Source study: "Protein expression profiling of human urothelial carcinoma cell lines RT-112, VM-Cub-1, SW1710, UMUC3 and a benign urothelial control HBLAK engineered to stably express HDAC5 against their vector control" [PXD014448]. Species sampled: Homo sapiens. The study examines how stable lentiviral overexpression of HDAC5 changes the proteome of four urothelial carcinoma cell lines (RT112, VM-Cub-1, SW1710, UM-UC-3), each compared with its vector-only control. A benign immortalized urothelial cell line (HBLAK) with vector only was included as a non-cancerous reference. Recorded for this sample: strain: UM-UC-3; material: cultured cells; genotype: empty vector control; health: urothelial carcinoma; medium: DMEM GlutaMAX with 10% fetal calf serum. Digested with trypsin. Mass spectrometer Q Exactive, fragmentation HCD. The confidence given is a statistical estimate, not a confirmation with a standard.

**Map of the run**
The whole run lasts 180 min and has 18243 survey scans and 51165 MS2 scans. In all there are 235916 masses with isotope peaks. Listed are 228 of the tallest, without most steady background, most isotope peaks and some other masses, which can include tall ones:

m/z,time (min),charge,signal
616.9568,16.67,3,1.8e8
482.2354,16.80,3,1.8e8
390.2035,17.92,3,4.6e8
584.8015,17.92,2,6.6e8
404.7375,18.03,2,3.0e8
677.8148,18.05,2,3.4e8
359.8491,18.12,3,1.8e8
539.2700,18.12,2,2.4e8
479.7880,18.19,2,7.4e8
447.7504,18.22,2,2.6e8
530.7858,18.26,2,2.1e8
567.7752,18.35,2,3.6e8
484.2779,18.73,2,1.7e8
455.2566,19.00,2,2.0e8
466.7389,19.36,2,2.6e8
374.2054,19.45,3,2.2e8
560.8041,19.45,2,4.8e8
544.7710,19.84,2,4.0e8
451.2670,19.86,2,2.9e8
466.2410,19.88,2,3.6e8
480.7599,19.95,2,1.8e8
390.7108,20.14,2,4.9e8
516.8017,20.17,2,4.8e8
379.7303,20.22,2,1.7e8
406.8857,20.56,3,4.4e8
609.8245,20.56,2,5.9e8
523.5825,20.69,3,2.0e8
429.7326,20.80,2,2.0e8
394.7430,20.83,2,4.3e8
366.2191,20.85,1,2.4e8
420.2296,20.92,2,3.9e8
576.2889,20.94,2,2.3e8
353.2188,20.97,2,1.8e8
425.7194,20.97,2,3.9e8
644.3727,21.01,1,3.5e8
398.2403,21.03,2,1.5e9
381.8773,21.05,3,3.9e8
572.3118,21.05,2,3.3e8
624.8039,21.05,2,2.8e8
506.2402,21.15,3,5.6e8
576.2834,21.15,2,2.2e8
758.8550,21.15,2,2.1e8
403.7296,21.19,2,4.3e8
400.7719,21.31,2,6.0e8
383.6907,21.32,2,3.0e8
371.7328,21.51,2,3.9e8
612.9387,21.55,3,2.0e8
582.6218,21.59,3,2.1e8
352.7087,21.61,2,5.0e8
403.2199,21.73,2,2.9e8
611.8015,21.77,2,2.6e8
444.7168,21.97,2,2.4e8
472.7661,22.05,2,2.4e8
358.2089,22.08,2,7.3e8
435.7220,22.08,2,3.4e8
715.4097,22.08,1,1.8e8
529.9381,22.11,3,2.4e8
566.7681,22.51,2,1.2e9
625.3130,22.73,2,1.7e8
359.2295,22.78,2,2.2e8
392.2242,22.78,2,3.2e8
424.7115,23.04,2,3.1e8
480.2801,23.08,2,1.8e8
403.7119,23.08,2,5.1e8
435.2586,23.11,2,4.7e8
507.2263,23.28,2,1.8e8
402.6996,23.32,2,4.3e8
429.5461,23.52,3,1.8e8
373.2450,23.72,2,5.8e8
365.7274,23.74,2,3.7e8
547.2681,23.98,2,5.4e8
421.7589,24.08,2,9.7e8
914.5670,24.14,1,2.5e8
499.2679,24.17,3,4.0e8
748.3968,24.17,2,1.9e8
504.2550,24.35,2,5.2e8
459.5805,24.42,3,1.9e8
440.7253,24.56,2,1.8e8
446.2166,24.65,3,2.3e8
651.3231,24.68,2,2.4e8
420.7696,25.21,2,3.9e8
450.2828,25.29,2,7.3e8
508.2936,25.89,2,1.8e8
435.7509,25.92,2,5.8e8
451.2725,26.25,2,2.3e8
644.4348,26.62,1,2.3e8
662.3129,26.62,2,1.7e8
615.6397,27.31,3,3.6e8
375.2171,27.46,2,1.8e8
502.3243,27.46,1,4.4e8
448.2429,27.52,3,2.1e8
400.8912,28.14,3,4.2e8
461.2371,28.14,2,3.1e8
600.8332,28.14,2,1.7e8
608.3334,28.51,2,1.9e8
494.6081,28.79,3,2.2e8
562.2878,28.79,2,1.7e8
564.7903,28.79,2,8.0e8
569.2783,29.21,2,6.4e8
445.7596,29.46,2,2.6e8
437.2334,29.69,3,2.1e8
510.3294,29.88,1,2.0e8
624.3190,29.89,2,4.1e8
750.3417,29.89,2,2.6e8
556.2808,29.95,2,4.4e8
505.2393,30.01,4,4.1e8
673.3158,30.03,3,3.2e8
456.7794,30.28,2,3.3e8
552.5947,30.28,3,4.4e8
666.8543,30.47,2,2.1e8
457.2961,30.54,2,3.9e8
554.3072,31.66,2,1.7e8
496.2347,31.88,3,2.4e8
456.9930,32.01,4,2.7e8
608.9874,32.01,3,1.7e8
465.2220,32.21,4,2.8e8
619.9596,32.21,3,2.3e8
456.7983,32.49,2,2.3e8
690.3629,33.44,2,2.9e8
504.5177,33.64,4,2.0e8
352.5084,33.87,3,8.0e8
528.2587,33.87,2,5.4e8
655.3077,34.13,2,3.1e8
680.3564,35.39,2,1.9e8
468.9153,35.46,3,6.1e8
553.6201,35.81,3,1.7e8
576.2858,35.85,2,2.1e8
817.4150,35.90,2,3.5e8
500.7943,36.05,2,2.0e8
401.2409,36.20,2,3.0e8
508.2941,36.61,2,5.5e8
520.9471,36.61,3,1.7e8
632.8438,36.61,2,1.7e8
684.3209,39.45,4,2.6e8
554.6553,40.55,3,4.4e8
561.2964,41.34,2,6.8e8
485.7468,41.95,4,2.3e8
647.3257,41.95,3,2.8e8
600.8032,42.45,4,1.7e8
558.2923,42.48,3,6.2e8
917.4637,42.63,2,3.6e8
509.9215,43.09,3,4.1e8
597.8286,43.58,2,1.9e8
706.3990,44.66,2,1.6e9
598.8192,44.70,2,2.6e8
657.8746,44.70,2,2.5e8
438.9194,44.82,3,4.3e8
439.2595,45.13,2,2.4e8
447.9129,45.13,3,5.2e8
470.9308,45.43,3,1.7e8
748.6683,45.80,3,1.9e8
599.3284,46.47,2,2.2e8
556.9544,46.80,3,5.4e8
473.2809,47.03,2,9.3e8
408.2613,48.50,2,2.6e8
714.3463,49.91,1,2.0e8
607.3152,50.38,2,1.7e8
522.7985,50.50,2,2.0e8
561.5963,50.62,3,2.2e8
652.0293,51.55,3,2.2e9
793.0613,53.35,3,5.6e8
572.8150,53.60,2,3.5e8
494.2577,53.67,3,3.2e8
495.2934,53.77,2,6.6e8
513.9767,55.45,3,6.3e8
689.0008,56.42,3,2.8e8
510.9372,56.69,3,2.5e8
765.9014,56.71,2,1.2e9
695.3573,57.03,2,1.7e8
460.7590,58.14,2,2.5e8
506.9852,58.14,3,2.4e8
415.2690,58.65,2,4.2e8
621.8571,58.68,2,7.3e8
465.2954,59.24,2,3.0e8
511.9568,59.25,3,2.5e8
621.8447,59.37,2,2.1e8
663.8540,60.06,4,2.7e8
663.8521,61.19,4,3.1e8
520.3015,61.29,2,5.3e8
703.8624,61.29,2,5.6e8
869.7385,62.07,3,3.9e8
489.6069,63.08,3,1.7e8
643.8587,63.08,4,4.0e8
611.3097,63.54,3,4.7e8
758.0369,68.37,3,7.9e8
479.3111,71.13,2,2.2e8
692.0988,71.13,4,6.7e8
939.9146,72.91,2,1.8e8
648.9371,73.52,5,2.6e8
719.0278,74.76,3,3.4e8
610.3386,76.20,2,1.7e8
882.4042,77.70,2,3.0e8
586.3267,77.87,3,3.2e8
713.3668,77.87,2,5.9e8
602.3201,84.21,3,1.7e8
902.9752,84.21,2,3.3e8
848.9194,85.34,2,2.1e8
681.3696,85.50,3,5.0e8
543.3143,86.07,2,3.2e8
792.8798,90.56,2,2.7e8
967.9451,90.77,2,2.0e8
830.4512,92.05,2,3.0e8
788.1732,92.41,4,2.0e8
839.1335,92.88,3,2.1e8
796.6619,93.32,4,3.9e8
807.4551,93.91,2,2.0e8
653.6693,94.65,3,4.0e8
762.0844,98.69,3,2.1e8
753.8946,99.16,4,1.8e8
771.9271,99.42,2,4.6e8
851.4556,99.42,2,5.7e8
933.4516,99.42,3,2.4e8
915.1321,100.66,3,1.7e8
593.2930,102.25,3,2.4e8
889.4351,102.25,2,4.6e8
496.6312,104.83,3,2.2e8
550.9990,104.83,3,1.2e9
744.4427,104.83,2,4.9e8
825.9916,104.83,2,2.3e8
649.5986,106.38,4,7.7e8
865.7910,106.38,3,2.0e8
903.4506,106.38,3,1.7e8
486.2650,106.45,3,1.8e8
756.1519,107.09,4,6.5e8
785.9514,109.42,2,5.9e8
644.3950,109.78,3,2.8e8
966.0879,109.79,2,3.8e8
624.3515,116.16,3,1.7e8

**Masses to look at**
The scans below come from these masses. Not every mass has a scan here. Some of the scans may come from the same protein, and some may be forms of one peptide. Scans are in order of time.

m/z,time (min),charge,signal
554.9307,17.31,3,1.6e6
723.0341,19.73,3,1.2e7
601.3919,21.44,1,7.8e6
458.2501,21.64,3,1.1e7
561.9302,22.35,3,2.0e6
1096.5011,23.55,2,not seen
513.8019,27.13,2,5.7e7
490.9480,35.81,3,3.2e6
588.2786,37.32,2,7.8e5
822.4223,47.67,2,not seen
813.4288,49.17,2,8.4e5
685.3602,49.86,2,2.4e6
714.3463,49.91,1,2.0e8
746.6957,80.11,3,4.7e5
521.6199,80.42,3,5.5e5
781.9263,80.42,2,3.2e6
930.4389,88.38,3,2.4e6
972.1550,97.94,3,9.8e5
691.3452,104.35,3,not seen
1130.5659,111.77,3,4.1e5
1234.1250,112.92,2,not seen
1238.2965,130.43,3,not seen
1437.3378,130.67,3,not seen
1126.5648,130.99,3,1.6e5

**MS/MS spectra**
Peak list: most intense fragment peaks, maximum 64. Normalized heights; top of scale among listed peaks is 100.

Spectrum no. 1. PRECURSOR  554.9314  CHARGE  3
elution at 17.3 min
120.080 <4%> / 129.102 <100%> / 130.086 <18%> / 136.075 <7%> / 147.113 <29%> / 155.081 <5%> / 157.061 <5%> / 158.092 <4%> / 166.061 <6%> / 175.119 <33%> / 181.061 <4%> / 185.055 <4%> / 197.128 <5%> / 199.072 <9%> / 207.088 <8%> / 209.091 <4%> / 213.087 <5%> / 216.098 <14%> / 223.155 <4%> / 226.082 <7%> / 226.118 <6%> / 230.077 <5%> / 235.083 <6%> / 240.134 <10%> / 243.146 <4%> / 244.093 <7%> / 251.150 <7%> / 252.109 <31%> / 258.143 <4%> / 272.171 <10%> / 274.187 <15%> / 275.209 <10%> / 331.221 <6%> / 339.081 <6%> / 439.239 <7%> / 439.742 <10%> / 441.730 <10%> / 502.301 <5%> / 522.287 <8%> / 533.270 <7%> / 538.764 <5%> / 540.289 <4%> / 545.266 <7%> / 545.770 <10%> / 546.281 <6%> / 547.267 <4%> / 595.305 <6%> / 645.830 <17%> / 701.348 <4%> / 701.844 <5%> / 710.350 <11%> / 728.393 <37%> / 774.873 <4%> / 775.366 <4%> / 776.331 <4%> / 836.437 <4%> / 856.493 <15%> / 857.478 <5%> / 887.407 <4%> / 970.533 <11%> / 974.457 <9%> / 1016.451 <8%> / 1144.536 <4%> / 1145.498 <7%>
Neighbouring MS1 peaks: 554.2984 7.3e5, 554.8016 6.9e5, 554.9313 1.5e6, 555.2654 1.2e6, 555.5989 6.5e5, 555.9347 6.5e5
Candidates:
* NEETLREEEEEKK, 99%
From: Small ribosomal subunit protein mS25 (MRPS25, P82663)
Identified fragments: 129.102 y1-H2O; 147.113 y1; 130.086 y1-NH3; 645.830 y10++; 216.098 a2; 710.350 y11++; 275.209 y2; 226.082 b2-H2O; 244.093 b2; 595.305 y9++; 538.764 y8++; 701.844 y11-NH3++; 701.348 y11-H2O++; 258.143 y4-H2O++; 774.873 y12++

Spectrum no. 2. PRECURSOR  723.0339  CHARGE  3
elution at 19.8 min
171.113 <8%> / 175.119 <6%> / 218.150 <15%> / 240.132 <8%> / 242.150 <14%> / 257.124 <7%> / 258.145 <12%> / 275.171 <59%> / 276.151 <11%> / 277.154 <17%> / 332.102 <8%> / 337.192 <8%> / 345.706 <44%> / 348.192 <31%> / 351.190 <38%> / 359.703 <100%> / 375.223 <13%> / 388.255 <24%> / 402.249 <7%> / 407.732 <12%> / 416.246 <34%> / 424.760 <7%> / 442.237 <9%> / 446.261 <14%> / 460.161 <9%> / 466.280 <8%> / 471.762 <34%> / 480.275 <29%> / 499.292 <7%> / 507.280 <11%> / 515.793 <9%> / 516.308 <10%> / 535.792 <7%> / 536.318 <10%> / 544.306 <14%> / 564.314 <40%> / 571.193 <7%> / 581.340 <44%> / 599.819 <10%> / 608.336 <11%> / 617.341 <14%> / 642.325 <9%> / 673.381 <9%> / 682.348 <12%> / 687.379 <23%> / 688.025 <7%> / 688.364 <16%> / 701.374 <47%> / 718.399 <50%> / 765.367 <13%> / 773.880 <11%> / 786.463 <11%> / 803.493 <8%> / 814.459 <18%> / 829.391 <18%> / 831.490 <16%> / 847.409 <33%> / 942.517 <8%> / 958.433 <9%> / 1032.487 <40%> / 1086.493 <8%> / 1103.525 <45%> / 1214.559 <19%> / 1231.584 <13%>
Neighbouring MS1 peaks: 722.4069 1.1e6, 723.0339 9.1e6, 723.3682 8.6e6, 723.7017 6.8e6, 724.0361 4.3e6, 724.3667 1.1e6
Candidates:
* KEIMVGSMFQ(deam)AEIPVGIC(cam)R via the M+1 peak, 15%
* KEIMVGSMFQAEIPVGIC(cam)R via the M+2 peak, 15%
From: Mesoderm induction early response protein 1 (MIER1, Q8N108), if the peptide is right
Identified fragments for the leading candidate: 701.374 y6; 351.190 y6++; 814.459 y7; 258.145 b2; 407.732 y7++; 240.132 b2-H2O; 175.119 y1

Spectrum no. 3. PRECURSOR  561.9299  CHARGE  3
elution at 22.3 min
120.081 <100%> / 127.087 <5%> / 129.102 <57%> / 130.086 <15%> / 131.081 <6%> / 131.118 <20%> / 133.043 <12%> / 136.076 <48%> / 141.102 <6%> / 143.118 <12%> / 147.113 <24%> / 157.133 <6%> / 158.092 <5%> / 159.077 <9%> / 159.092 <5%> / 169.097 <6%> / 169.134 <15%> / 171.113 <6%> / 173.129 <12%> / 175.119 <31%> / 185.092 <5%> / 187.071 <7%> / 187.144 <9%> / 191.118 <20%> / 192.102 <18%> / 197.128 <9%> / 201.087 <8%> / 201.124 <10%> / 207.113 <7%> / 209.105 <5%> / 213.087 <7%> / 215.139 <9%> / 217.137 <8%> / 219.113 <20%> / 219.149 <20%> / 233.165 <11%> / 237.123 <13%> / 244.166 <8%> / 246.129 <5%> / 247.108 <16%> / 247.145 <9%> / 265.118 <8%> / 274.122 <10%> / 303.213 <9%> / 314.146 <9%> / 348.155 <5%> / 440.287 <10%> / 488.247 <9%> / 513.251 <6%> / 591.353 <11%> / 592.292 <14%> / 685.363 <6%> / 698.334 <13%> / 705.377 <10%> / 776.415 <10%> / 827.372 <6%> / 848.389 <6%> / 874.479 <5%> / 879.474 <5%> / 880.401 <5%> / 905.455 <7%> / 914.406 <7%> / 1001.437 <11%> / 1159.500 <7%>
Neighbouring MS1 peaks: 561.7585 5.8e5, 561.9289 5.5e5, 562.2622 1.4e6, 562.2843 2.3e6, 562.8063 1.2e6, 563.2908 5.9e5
Candidates:
* YTLFSASSEGQNHSR, 99%
From: Gem-associated protein 5 (GEMIN5, Q8TEQ6)
Identified fragments: 120.081 immonium F; 136.076 immonium Y; 175.119 y1; 247.108 b2-H2O; 698.334 y6; 237.123 a2; 1001.437 y9; 265.118 b2; 914.406 y8; 1159.500 y11; 513.251 y4; 827.372 y7; 158.092 y1-NH3

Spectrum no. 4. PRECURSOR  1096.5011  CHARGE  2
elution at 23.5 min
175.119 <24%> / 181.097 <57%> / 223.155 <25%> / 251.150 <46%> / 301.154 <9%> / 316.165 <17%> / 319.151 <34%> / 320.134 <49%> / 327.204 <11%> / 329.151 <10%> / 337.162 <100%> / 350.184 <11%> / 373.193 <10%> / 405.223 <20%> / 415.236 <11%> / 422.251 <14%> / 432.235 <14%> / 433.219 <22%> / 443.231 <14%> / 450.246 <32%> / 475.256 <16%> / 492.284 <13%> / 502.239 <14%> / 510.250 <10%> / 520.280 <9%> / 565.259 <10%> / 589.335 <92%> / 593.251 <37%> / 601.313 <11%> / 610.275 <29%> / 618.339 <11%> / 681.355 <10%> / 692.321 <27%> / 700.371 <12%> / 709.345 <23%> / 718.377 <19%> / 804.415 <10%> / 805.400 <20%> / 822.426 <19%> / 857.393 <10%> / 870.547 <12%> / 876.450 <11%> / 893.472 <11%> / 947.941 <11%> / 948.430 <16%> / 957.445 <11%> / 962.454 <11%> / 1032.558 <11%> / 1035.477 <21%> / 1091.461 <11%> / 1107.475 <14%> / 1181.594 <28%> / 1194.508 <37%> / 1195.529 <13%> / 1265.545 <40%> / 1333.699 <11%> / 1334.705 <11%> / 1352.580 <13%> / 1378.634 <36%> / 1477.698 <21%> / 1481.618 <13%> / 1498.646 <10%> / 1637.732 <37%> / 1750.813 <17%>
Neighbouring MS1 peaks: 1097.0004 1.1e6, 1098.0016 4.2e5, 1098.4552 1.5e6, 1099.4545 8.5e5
Candidates:
* QAHLC(cam)VLASNC(cam)DEPM(cam)YVK, 40%
From: Small ribosomal subunit protein eS12 (RPS12, P25398), if the peptide is right
Identified fragments: 337.162 b3; 320.134 b3-NH3; 593.251 b5-NH3; 1194.508 y9-H2O; 319.151 b3-H2O; 450.246 b4; 610.275 b5; 692.321 b6-NH3; 709.345 b6; 433.219 b4-NH3; 805.400 b7-NH3; 822.426 b7; 422.251 a4; 432.235 b4-H2O; 1481.618 b13-NH3; 1352.580 b12-NH3; 876.450 b8-NH3; 893.472 b8; 510.250 int. HLC(cam)V; 804.415 b7-H2O; 1498.646 b13; 373.193 int. LC(cam)V

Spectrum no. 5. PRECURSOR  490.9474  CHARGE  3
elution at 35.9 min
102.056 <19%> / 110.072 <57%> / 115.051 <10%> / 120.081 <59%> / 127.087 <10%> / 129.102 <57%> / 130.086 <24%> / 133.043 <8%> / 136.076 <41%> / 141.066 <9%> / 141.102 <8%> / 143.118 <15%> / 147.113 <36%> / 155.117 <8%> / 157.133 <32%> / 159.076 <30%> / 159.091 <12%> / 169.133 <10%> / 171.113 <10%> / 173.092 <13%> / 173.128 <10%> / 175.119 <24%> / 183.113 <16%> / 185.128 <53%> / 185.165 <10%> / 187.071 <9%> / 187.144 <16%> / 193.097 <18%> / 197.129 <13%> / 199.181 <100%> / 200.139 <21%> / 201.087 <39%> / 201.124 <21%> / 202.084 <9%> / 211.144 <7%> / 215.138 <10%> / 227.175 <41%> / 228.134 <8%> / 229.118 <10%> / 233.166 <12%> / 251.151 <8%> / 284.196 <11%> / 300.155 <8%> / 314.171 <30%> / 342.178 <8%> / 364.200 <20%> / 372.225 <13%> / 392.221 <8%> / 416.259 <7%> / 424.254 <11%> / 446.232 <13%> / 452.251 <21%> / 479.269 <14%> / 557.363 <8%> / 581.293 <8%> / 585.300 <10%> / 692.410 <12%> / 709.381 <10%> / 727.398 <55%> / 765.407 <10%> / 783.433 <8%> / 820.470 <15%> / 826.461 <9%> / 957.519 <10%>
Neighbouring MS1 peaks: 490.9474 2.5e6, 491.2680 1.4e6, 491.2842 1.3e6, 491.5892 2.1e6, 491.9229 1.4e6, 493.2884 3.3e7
Candidates:
* TLPSEKAVVTEPAK via the M+1 peak, 40%
From: Zinc finger protein 638 (ZNF638, Q14966), if the peptide is right
Identified fragments: 129.102 y1-H2O; 727.398 b7; 147.113 y1; 314.171 y6-NH3++; 130.086 y1-NH3; 200.139 y2-H2O; 201.124 y2-NH3; 364.200 b7++; 102.056 immonium E; 187.144 a2; 197.129 b2-H2O; 372.225 y7++; 284.196 a3; 709.381 b7-H2O; 215.138 b2; 826.461 b8

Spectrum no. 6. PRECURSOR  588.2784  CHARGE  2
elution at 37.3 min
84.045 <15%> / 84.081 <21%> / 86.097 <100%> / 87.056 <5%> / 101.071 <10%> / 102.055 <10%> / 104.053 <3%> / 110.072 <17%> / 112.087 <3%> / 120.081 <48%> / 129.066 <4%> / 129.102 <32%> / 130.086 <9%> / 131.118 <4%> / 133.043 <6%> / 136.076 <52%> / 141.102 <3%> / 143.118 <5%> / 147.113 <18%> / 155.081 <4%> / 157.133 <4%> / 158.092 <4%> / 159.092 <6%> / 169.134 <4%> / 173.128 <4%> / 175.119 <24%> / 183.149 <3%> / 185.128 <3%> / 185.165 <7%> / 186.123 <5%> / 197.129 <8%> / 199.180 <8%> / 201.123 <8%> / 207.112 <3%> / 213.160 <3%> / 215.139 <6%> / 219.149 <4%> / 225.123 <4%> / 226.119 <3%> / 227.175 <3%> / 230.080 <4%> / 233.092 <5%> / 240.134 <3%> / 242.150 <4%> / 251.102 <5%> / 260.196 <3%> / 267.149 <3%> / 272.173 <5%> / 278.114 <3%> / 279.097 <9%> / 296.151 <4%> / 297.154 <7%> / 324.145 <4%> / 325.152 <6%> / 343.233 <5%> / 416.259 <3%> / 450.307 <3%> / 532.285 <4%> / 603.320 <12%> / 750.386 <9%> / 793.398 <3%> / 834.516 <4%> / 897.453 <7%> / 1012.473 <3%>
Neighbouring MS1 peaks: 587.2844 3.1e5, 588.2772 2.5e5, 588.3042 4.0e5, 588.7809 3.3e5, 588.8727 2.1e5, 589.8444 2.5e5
Candidates:
* YDFFAQQTR, 99%
From: Mesoderm induction early response protein 1 (MIER1, Q8N108)
Identified fragments: 136.076 immonium Y; 120.081 immonium F; 175.119 y1; 84.045 immonium Q-NH3; 603.320 y5; 101.071 immonium Q; 279.097 b2; 750.386 y6; 897.453 y7; 251.102 a2; 158.092 y1-NH3; 532.285 y4; 112.087 immonium R-NH3; 1012.473 y8

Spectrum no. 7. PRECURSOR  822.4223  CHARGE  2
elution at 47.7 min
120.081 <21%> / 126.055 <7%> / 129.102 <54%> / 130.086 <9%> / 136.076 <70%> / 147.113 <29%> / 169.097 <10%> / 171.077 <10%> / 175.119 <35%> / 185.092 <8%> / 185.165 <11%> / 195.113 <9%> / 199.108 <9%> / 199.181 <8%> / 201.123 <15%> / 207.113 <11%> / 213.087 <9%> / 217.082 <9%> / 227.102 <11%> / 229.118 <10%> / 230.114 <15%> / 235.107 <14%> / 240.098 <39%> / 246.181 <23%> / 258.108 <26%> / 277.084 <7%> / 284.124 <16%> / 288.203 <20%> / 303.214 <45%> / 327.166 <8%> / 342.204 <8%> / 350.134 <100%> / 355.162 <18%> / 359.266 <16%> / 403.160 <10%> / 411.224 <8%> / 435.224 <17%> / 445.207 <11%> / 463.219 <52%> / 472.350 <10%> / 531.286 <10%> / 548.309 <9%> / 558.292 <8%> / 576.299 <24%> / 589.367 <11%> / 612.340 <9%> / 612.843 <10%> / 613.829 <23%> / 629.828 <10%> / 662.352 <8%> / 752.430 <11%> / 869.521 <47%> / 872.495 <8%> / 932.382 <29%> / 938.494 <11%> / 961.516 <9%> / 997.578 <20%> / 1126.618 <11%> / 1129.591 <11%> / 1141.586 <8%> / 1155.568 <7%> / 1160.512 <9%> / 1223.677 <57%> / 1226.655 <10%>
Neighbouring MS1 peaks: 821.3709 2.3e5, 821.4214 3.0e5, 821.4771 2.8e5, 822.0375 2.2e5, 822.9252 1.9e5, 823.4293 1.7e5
Candidates:
* (ac)-AGSYPEGAPAVLADKR, 99%
From: tRNA N(3)-cytidine methyltransferase METTL2A (METTL2A, Q96IZ6)
Identified fragments: 136.076 immonium Y; 1223.677 y12; 869.521 y8; 303.214 y2; 240.098 b3-H2O; 175.119 y1; 258.108 b3; 997.578 y10; 355.162 int. PEGA; 284.124 int. PEG; 230.114 a3; 1126.618 y11; 403.160 b4-H2O; 171.077 b2; 612.843 y12++ iso1; 612.340 y12++; 1155.568 b12
Likely also present: IRC(cam)EEEDVEM(ox)SEDAYTVLTR [z=3] - 589.367 y5; 752.430 y6; 932.382 b7; 938.494 y8

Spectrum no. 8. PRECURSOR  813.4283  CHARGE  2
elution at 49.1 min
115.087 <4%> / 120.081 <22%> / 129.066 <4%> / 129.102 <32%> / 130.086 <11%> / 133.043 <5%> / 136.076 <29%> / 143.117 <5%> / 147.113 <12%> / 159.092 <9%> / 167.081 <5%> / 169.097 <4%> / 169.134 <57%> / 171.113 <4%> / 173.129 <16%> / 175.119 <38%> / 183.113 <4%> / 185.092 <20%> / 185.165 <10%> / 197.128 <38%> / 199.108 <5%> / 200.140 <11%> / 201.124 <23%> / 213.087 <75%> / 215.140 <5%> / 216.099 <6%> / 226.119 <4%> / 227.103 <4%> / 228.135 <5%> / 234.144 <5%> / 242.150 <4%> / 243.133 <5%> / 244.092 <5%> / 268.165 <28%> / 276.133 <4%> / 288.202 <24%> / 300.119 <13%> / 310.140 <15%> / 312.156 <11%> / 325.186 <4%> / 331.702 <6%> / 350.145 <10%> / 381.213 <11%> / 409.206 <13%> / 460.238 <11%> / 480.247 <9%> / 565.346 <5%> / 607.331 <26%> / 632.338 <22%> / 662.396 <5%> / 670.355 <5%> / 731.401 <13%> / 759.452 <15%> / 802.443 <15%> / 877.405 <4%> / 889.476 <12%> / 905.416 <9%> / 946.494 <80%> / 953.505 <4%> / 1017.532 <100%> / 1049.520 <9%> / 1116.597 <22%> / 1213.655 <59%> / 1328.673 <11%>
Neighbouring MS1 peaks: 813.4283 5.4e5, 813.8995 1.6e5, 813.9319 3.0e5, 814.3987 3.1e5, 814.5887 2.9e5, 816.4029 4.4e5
Candidates:
* LSPDPVAGSAVSQELR, 99%
From: Telomerase Cajal body protein 1 (WRAP53, Q9BUR4)
Identified fragments: 1017.532 y10; 946.494 y9; 213.087 int. PD; 1213.655 y12; 169.134 int. PV-CO; 197.128 int. PV; 175.119 y1; 268.165 int. PVA; 607.331 y12++; 288.202 y2; 201.124 b2; 1116.597 y11; 632.338 y5; 185.092 int. SP; 173.129 a2; 802.443 y7; 310.140 int. PDP; 731.401 y6; 300.119 int. SPD; 409.206 int. PDPV; 889.476 y8; 312.156 int. DPV; 1328.673 y13; 480.247 int. PDPVA; 216.099 int. SQ; 215.140 int. EL-CO; 243.133 int. EL; 167.081 int. SP-H2O; 228.135 int. VAG; 143.117 int. VA-CO; 129.066 int. AG; 171.113 int. VA; 325.186 int. PVAG; 183.113 b2-H2O

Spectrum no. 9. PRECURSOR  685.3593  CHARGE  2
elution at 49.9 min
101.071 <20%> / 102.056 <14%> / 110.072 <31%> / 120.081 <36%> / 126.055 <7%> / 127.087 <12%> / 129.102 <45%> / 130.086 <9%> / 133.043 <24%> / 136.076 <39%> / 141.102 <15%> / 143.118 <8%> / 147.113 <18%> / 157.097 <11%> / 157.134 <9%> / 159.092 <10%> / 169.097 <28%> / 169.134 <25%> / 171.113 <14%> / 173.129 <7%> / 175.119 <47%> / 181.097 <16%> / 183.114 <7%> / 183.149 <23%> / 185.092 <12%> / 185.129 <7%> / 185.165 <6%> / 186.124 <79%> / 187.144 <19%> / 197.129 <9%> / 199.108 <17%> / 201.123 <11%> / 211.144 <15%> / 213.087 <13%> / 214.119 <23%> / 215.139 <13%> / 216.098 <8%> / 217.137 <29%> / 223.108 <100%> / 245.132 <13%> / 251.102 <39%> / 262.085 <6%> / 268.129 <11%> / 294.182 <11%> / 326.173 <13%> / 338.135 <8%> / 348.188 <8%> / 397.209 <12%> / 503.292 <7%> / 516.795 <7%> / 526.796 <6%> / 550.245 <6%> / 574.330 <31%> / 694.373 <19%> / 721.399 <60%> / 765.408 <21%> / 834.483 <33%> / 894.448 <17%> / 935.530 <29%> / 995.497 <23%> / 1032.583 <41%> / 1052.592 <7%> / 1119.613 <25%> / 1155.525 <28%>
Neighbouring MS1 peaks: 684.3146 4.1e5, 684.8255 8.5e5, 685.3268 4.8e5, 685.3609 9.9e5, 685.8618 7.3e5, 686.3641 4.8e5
Candidates:
* SYSPTLFAQTVR, 99%
From: Ubiquitin conjugation factor E4 A (UBE4A, Q14139)
Identified fragments: 223.108 a2; 721.399 y6; 175.119 y1; 1032.583 y9; 136.076 immonium Y; 251.102 b2; 120.081 immonium F; 834.483 y7; 574.330 y5; 935.530 y8; 1119.613 y10; 101.071 immonium Q; 338.135 b3; 503.292 y4; 516.795 y9++
Likely also present: NVC(cam)TEAGMFAIR [z=2] - 214.119 b2; 694.373 y6; 765.408 y7; 894.448 y8; 995.497 y9; 1155.525 y10

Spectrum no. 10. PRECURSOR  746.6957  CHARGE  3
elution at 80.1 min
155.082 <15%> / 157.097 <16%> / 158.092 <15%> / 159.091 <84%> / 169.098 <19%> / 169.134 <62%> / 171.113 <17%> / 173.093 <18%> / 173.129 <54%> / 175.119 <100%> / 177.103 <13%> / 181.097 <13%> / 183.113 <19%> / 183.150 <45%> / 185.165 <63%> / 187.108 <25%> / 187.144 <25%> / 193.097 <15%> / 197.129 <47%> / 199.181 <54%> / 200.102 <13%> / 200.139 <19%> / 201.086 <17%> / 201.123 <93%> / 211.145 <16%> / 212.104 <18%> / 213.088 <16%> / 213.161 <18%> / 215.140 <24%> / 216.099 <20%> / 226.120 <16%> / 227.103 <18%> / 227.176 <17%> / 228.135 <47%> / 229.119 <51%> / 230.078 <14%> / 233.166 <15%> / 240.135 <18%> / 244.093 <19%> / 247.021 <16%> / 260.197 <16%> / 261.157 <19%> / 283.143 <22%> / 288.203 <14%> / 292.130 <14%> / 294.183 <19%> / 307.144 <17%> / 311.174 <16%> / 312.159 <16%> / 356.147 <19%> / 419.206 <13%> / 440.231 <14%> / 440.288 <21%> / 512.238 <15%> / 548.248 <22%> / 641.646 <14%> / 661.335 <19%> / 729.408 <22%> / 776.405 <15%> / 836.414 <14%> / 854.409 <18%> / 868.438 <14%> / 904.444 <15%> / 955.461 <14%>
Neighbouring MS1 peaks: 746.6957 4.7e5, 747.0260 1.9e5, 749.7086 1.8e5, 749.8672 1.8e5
Candidates: none found

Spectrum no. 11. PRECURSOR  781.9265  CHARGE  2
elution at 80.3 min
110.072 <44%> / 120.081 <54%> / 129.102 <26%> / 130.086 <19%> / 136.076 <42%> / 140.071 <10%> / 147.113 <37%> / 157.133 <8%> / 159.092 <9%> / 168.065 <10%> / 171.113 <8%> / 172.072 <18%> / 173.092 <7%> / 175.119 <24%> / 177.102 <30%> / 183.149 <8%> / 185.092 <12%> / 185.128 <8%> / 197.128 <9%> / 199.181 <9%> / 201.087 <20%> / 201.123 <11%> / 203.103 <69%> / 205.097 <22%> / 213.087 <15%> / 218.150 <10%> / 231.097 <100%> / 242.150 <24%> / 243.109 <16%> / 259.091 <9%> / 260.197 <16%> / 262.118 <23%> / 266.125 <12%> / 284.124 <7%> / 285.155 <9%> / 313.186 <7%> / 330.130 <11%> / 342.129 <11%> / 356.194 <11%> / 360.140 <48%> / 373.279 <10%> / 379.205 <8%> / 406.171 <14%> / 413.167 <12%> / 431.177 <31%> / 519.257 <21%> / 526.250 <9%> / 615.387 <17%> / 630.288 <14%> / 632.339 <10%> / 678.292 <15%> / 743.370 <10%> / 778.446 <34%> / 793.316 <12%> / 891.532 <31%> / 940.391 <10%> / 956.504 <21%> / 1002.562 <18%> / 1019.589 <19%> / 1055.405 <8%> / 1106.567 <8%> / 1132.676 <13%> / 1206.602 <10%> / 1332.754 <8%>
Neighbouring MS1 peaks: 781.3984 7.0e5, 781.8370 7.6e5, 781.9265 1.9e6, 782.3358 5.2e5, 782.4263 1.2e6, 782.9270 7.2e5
Candidates:
* TEEALQLYNQIIK, 99%
From: Signal recognition particle subunit SRP72 (SRP72, O76094)
Identified fragments: 231.097 b2; 203.103 a2; 360.140 b3; 136.076 immonium Y; 147.113 y1; 778.446 y6; 431.177 b4; 891.532 y7; 129.102 y1-H2O; 242.150 int. LQ; 519.257 int. QLYN; 201.087 int. EA; 130.086 y1-NH3; 1019.589 y8; 1002.562 y8-NH3; 615.387 y5; 260.197 y2; 243.109 int. NQ; 213.087 b2-H2O; 406.171 int. YNQ; 1132.676 y9; 413.167 b4-H2O; 330.130 int. EEA; 356.194 int. NQI; 342.129 b3-H2O; 373.279 y3; 259.091 int. EE; 526.250 b5-H2O; 185.128 int. AL; 157.133 int. AL-CO; 1332.754 y11; 173.092 int. EA-CO; 313.186 int. ALQ

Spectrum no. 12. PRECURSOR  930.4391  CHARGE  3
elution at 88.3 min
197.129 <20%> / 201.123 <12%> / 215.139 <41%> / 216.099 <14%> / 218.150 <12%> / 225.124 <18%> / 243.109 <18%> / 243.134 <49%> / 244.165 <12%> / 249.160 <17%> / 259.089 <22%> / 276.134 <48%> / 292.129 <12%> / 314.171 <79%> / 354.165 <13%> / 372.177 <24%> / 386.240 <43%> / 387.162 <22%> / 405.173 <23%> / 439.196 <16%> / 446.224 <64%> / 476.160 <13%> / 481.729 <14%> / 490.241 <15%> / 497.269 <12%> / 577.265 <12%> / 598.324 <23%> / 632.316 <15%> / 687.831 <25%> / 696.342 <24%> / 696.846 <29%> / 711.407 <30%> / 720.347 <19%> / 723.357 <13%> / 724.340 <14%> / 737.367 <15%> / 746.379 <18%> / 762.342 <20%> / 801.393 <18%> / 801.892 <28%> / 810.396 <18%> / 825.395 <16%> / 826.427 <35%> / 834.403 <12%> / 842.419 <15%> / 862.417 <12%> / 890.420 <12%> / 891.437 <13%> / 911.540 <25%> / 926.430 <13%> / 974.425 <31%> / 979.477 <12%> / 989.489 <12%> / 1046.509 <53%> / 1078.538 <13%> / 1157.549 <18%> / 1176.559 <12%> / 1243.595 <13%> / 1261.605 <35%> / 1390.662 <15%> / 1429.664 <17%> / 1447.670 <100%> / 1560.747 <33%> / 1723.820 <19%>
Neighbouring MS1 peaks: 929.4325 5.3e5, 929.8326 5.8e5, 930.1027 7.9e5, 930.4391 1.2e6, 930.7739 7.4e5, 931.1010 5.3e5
Candidates: no confident match

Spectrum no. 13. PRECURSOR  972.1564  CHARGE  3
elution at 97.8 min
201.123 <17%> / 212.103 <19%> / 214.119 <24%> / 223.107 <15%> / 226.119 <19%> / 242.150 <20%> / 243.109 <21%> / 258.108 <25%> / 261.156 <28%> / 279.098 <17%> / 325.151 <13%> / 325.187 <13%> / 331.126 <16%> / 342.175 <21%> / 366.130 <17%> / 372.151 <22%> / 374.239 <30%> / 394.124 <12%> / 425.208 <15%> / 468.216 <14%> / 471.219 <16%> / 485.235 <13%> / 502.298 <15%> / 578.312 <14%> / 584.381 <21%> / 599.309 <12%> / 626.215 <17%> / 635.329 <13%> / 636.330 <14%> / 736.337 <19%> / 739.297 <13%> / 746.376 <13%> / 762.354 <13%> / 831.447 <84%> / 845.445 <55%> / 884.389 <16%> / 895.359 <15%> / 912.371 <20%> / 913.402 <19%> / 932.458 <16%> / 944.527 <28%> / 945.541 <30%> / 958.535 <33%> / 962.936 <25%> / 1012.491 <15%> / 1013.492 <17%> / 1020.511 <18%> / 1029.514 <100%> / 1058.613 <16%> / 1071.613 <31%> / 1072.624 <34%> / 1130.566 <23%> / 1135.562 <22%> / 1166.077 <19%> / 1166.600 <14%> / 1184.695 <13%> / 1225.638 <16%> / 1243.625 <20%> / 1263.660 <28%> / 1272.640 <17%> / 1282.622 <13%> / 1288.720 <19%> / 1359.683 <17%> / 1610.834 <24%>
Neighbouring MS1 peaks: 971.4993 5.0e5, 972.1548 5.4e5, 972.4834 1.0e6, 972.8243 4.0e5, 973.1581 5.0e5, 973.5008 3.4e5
Candidates:
* VNQELAGYTGGDVSFIKEDFELQLNK, 99%
From: Sorting and assembly machinery component 50 homolog (SAMM50, Q9Y512)
Identified fragments: 374.239 y3; 261.156 y2; 1263.660 y10; 1610.834 y13; 214.119 b2; 1130.566 y20++; 1135.562 y9; 372.151 int. NQE; 342.175 b3; 242.150 int. LAG; 1166.077 y21++; 1020.511 y18++; 471.219 b4; 331.126 int. TGGD; 1012.491 b19++; 502.298 y4; 325.151 b3-NH3; 485.235 int. NQEL
Likely also present: SYDYDLIIIGGGSGGLAAAK [z=2] - 366.130 b3; 845.445 y11; 958.535 y12; 1071.613 y13; 1184.695 y14

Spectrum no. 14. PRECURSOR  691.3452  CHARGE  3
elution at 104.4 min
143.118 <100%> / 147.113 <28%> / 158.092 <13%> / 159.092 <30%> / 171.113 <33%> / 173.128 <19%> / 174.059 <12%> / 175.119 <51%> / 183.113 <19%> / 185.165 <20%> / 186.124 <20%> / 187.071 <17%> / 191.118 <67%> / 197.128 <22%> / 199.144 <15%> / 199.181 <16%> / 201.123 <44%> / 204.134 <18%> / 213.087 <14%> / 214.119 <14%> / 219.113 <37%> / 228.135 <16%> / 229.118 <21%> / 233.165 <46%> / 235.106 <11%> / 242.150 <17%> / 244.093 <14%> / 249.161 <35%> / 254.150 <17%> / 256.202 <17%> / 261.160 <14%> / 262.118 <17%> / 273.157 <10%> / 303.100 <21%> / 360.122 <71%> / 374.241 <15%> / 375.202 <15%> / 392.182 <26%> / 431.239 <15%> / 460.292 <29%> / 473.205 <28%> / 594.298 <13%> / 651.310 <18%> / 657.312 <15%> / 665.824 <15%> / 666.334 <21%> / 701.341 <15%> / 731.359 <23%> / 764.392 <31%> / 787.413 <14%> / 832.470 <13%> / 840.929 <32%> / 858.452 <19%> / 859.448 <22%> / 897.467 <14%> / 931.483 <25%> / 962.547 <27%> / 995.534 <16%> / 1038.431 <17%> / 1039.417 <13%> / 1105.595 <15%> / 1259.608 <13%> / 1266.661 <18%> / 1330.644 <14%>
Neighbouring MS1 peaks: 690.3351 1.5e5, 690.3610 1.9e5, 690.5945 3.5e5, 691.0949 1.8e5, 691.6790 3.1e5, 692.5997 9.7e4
Candidates:
* (ac)-MEGLVVAAGGDVSLHNFSAR, 99%
From: Proteasome assembly chaperone 4 (PSMG4, Q5JS54)
Identified fragments: 360.122 b3; 175.119 y1; 473.205 b4; 931.483 y8; 731.359 y6; 303.100 b2; 242.150 int. VAA; 701.341 y14++; 657.312 y13-NH3++; 665.824 y13++; 1330.644 y13; 1259.608 y12; 594.298 y5; 158.092 y1-NH3; 174.059 b1

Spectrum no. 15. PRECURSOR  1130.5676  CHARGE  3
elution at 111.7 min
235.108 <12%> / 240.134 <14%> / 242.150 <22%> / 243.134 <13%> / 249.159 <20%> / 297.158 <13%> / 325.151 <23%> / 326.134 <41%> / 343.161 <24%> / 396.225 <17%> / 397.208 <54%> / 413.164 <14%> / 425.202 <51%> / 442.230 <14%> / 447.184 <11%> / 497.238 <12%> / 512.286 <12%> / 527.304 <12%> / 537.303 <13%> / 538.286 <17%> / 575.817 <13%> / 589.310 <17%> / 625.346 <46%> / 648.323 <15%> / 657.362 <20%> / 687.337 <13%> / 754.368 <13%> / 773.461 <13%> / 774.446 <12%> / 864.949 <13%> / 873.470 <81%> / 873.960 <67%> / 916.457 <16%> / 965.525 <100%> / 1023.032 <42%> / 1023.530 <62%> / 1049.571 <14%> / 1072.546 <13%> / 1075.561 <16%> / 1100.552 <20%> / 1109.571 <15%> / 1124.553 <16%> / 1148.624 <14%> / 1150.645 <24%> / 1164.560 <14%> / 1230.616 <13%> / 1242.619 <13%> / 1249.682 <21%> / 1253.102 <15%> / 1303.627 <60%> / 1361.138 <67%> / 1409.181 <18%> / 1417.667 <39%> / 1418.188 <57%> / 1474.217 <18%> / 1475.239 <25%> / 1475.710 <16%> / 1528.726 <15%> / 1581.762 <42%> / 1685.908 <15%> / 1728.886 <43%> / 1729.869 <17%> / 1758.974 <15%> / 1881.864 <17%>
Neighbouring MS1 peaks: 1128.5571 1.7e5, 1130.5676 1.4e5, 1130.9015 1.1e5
Candidates:
* QVDVLIDTC(cam)QGDDALPNGLDVTFEVTELRR via the M+1 peak, 90%
From: Sorting and assembly machinery component 50 homolog (SAMM50, Q9Y512)
Identified fragments: 965.525 y17++; 873.470 y15++; 1361.138 y24++; 1023.530 y18++ iso1; 1303.627 y23++; 397.208 int. DALP; 425.202 b4-NH3; 625.346 y10++; 1728.886 y15-NH3; 1023.032 y18++; 326.134 b3-NH3; 1417.667 y25++; 343.161 b3; 325.151 b3-H2O; 1249.682 y10; 1100.552 y20-NH3++; 657.362 y5-NH3; 1474.217 y26++; 1409.181 y25-NH3++; 538.286 b5-NH3; 396.225 int. ALPN; 1124.553 p-NH3+++; 1253.102 y22++; 442.230 b4; 1049.571 y8; 575.817 y9++; 243.134 int. EL; 537.303 b5-H2O; 864.949 y15-NH3++; 773.461 y6; 497.238 int. PNGLD

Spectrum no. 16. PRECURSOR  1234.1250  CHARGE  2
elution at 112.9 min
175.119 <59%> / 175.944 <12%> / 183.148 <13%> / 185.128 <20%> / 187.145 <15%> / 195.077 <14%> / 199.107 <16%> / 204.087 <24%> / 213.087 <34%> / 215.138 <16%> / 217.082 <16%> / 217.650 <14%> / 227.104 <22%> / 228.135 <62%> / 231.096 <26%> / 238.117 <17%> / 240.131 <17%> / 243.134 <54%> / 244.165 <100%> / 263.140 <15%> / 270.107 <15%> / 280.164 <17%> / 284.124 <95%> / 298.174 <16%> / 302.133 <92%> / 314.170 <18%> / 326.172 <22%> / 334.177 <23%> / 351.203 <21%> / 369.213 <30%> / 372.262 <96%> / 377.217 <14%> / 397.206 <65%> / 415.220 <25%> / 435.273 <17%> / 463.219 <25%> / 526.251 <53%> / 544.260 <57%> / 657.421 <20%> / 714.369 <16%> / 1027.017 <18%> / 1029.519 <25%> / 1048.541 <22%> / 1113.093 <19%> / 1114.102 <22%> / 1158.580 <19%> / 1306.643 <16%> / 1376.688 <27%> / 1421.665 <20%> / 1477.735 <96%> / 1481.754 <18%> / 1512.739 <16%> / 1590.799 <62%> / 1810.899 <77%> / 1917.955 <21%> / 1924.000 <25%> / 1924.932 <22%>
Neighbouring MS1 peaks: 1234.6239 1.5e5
Candidates:
* ETAIELGYLTAEQFDEWVKPK, 99%
From: Fumarate hydratase, mitochondrial (FH, P07954)
Identified fragments: 244.165 y2; 372.262 y3; 1477.735 y12; 284.124 b3-H2O; 302.133 b3; 1810.899 y15; 397.206 b4-H2O; 1590.799 y13; 544.260 b5; 243.134 int. IE; 526.251 b5-H2O; 213.087 b2-H2O; 1376.688 y11; 231.096 b2; 415.220 b4; 1924.000 y16; 463.219 int. ELGY; 334.177 int. LGY; 1048.541 y8; 185.128 int. AI; 657.421 y5; 1158.580 y9-H2O; 314.170 int. AIE; 1027.017 y17++; 714.369 b7; 215.138 int. LT; 187.145 int. LT-CO

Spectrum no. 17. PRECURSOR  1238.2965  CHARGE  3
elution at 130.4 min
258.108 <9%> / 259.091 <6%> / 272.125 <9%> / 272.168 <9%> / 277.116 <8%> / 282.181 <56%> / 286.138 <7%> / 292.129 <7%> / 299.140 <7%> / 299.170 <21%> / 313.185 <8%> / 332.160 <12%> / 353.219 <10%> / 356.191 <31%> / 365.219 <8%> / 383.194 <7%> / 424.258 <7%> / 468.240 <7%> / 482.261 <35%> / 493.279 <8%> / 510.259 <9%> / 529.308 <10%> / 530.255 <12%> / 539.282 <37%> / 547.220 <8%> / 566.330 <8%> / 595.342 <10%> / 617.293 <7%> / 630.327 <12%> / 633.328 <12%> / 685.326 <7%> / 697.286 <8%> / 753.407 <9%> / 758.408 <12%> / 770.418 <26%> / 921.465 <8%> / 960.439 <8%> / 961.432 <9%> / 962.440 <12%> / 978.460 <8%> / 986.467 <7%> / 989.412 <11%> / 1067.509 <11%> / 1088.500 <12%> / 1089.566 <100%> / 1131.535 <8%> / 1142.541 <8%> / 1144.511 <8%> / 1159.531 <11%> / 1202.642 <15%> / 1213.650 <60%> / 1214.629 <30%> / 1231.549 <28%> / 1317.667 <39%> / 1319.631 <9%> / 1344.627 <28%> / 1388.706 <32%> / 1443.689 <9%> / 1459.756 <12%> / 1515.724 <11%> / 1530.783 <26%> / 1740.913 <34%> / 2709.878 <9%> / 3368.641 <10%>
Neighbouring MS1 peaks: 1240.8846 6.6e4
Candidates:
* IGGQPLGFDEC(cam)GIVAQISEPLAAADIPAYYISTFK via the M+1 peak, 98%
From: Cytosolic arginine sensor for mTORC1 subunit 2 (CASTOR2, A6NHX0)
Identified fragments: 1089.566 y9; 282.181 int. PLA; 1317.667 y11; 539.282 int. PLAAAD; 482.261 y4; 1740.913 y16; 1388.706 y12; 356.191 b4; 1344.627 b13; 1231.549 b12; 770.418 b8; 1530.783 y14; 299.170 int. VAQ; 1202.642 y10; 1459.756 y13; 332.160 int. PAY; 758.408 y6; 353.219 int. PLAA; 595.342 y5; 258.108 int. AAD; 1443.689 b14; 566.330 b6; 921.465 y7; 313.185 int. AQI; 424.258 int. PLAAA

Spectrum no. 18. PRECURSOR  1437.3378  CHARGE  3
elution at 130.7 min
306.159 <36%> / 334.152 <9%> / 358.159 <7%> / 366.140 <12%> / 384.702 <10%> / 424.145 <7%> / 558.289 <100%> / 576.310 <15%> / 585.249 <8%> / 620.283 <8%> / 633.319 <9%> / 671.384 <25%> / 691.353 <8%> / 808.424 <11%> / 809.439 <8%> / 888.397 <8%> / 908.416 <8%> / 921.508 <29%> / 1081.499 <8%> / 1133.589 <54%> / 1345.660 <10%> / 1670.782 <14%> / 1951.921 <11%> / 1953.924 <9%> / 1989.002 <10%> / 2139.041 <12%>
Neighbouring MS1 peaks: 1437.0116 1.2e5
Candidates:
* WFGTQYSIEDIENSWAELWNSNFELNPDLHLPAENK via the M+3 peak, 15%
* WFGTQYSIEDIEN(deam)SWAELWNSNFELNPDLHLPAENK via the M+2 peak, 15%
* WFGTQYSIEDIENSWAELWNSNFELN(deam)PDLHLPAENK via the M+2 peak, 10%
* WFGTQYSIEDIENSWAELWN(deam)SNFELNPDLHLPAENK via the M+2 peak, 5%
From: Nardilysin (NRDC, O43847), if the peptide is right
Identified fragments for the leading candidate: 558.289 y5; 1133.589 y10; 306.159 a2; 921.508 y8; 671.384 y6; 576.310 int. PDLHL; 808.424 y7; 1951.921 y17; 334.152 b2; 620.283 b5; 358.159 int. IED

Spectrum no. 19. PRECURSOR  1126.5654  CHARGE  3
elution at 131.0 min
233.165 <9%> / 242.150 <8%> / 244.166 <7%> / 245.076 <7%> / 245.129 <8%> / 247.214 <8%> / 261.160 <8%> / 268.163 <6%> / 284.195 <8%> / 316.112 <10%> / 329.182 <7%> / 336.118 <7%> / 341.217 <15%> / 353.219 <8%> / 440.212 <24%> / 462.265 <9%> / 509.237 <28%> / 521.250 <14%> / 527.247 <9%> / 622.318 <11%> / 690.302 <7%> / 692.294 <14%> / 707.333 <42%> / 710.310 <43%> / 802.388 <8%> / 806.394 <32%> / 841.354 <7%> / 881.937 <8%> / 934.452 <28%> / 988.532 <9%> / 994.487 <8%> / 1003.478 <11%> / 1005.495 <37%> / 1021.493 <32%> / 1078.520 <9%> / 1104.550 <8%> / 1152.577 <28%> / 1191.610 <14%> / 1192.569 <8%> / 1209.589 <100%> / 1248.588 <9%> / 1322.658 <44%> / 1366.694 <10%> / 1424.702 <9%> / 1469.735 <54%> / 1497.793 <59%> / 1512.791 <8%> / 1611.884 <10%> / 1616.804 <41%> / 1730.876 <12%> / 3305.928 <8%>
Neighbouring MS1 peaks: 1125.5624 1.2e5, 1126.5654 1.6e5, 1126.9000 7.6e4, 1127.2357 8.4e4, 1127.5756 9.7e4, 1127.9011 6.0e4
Candidates:
* N(deam)GAEHSLPTLGLTNNQLFFLGFAQVWC(cam)SVR, 80%
From: Endothelin-converting enzyme 1 (ECE1, P42892), if the peptide is right
Identified fragments: 1209.589 y10; 1469.735 y12; 1322.658 y11; 710.310 b7; 707.333 y5; 1616.804 y13; 1005.495 y8; 806.394 y6; 1021.493 b10; 1152.577 y9; 934.452 y7; 692.294 b7-H2O; 1191.610 b12; 521.250 y4; 1003.478 b10-H2O; 233.165 int. LF-CO; 1078.520 b11; 1192.569 y10-NH3; 1104.550 b21-H2O++; 242.150 int. QL; 261.160 int. LF; 284.195 int. LGL; 690.302 y5-NH3; 329.182 int. LTN

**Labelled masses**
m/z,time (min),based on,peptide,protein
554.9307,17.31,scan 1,NEETLREEEEEKK,MRPS25
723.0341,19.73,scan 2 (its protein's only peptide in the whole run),KEIMVGSMFQ(deam)AEIPVGIC(cam)R via the M+1 peak (only a guess),"MIER1, if the peptide is right (rests on one peptide)"
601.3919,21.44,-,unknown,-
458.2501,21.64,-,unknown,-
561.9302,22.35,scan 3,YTLFSASSEGQNHSR,GEMIN5
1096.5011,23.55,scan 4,QAHLC(cam)VLASNC(cam)DEPM(cam)YVK (only a guess),"RPS12, if the peptide is right"
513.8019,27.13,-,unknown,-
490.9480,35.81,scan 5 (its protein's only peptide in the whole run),TLPSEKAVVTEPAK via the M+1 peak (only a guess),"ZNF638, if the peptide is right (rests on one peptide)"
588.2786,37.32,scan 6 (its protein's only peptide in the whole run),YDFFAQQTR,MIER1 (rests on one peptide)
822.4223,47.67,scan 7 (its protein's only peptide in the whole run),(ac)-AGSYPEGAPAVLADKR,METTL2A (rests on one peptide)
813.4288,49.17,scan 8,LSPDPVAGSAVSQELR,WRAP53
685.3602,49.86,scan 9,SYSPTLFAQTVR,UBE4A
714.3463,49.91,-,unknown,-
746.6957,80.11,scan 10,unknown,-
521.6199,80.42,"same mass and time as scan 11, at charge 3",TEEALQLYNQIIK,SRP72
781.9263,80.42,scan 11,TEEALQLYNQIIK,SRP72
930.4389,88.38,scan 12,unknown,-
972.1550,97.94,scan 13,VNQELAGYTGGDVSFIKEDFELQLNK,SAMM50
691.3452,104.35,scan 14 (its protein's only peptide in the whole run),(ac)-MEGLVVAAGGDVSLHNFSAR,PSMG4 (rests on one peptide)
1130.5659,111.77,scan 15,QVDVLIDTC(cam)QGDDALPNGLDVTFEVTELRR via the M+1 peak,SAMM50
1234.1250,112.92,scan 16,ETAIELGYLTAEQFDEWVKPK,FH
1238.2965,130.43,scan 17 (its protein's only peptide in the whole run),IGGQPLGFDEC(cam)GIVAQISEPLAAADIPAYYISTFK via the M+1 peak,CASTOR2 (rests on one peptide)
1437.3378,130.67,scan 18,WFGTQYSIEDIENSWAELWNSNFELNPDLHLPAENK via the M+3 peak (only a guess),"NRDC, if the peptide is right"
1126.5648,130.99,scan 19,N(deam)GAEHSLPTLGLTNNQLFFLGFAQVWC(cam)SVR (uncertain),"ECE1, if the peptide is right"

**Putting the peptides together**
- Scans 13 and 15: 2 peptides of Sorting and assembly machinery component 50 homolog (SAMM50, Q9Y512). These scans cover residues 98-127 and 281-306 of its 469 residues.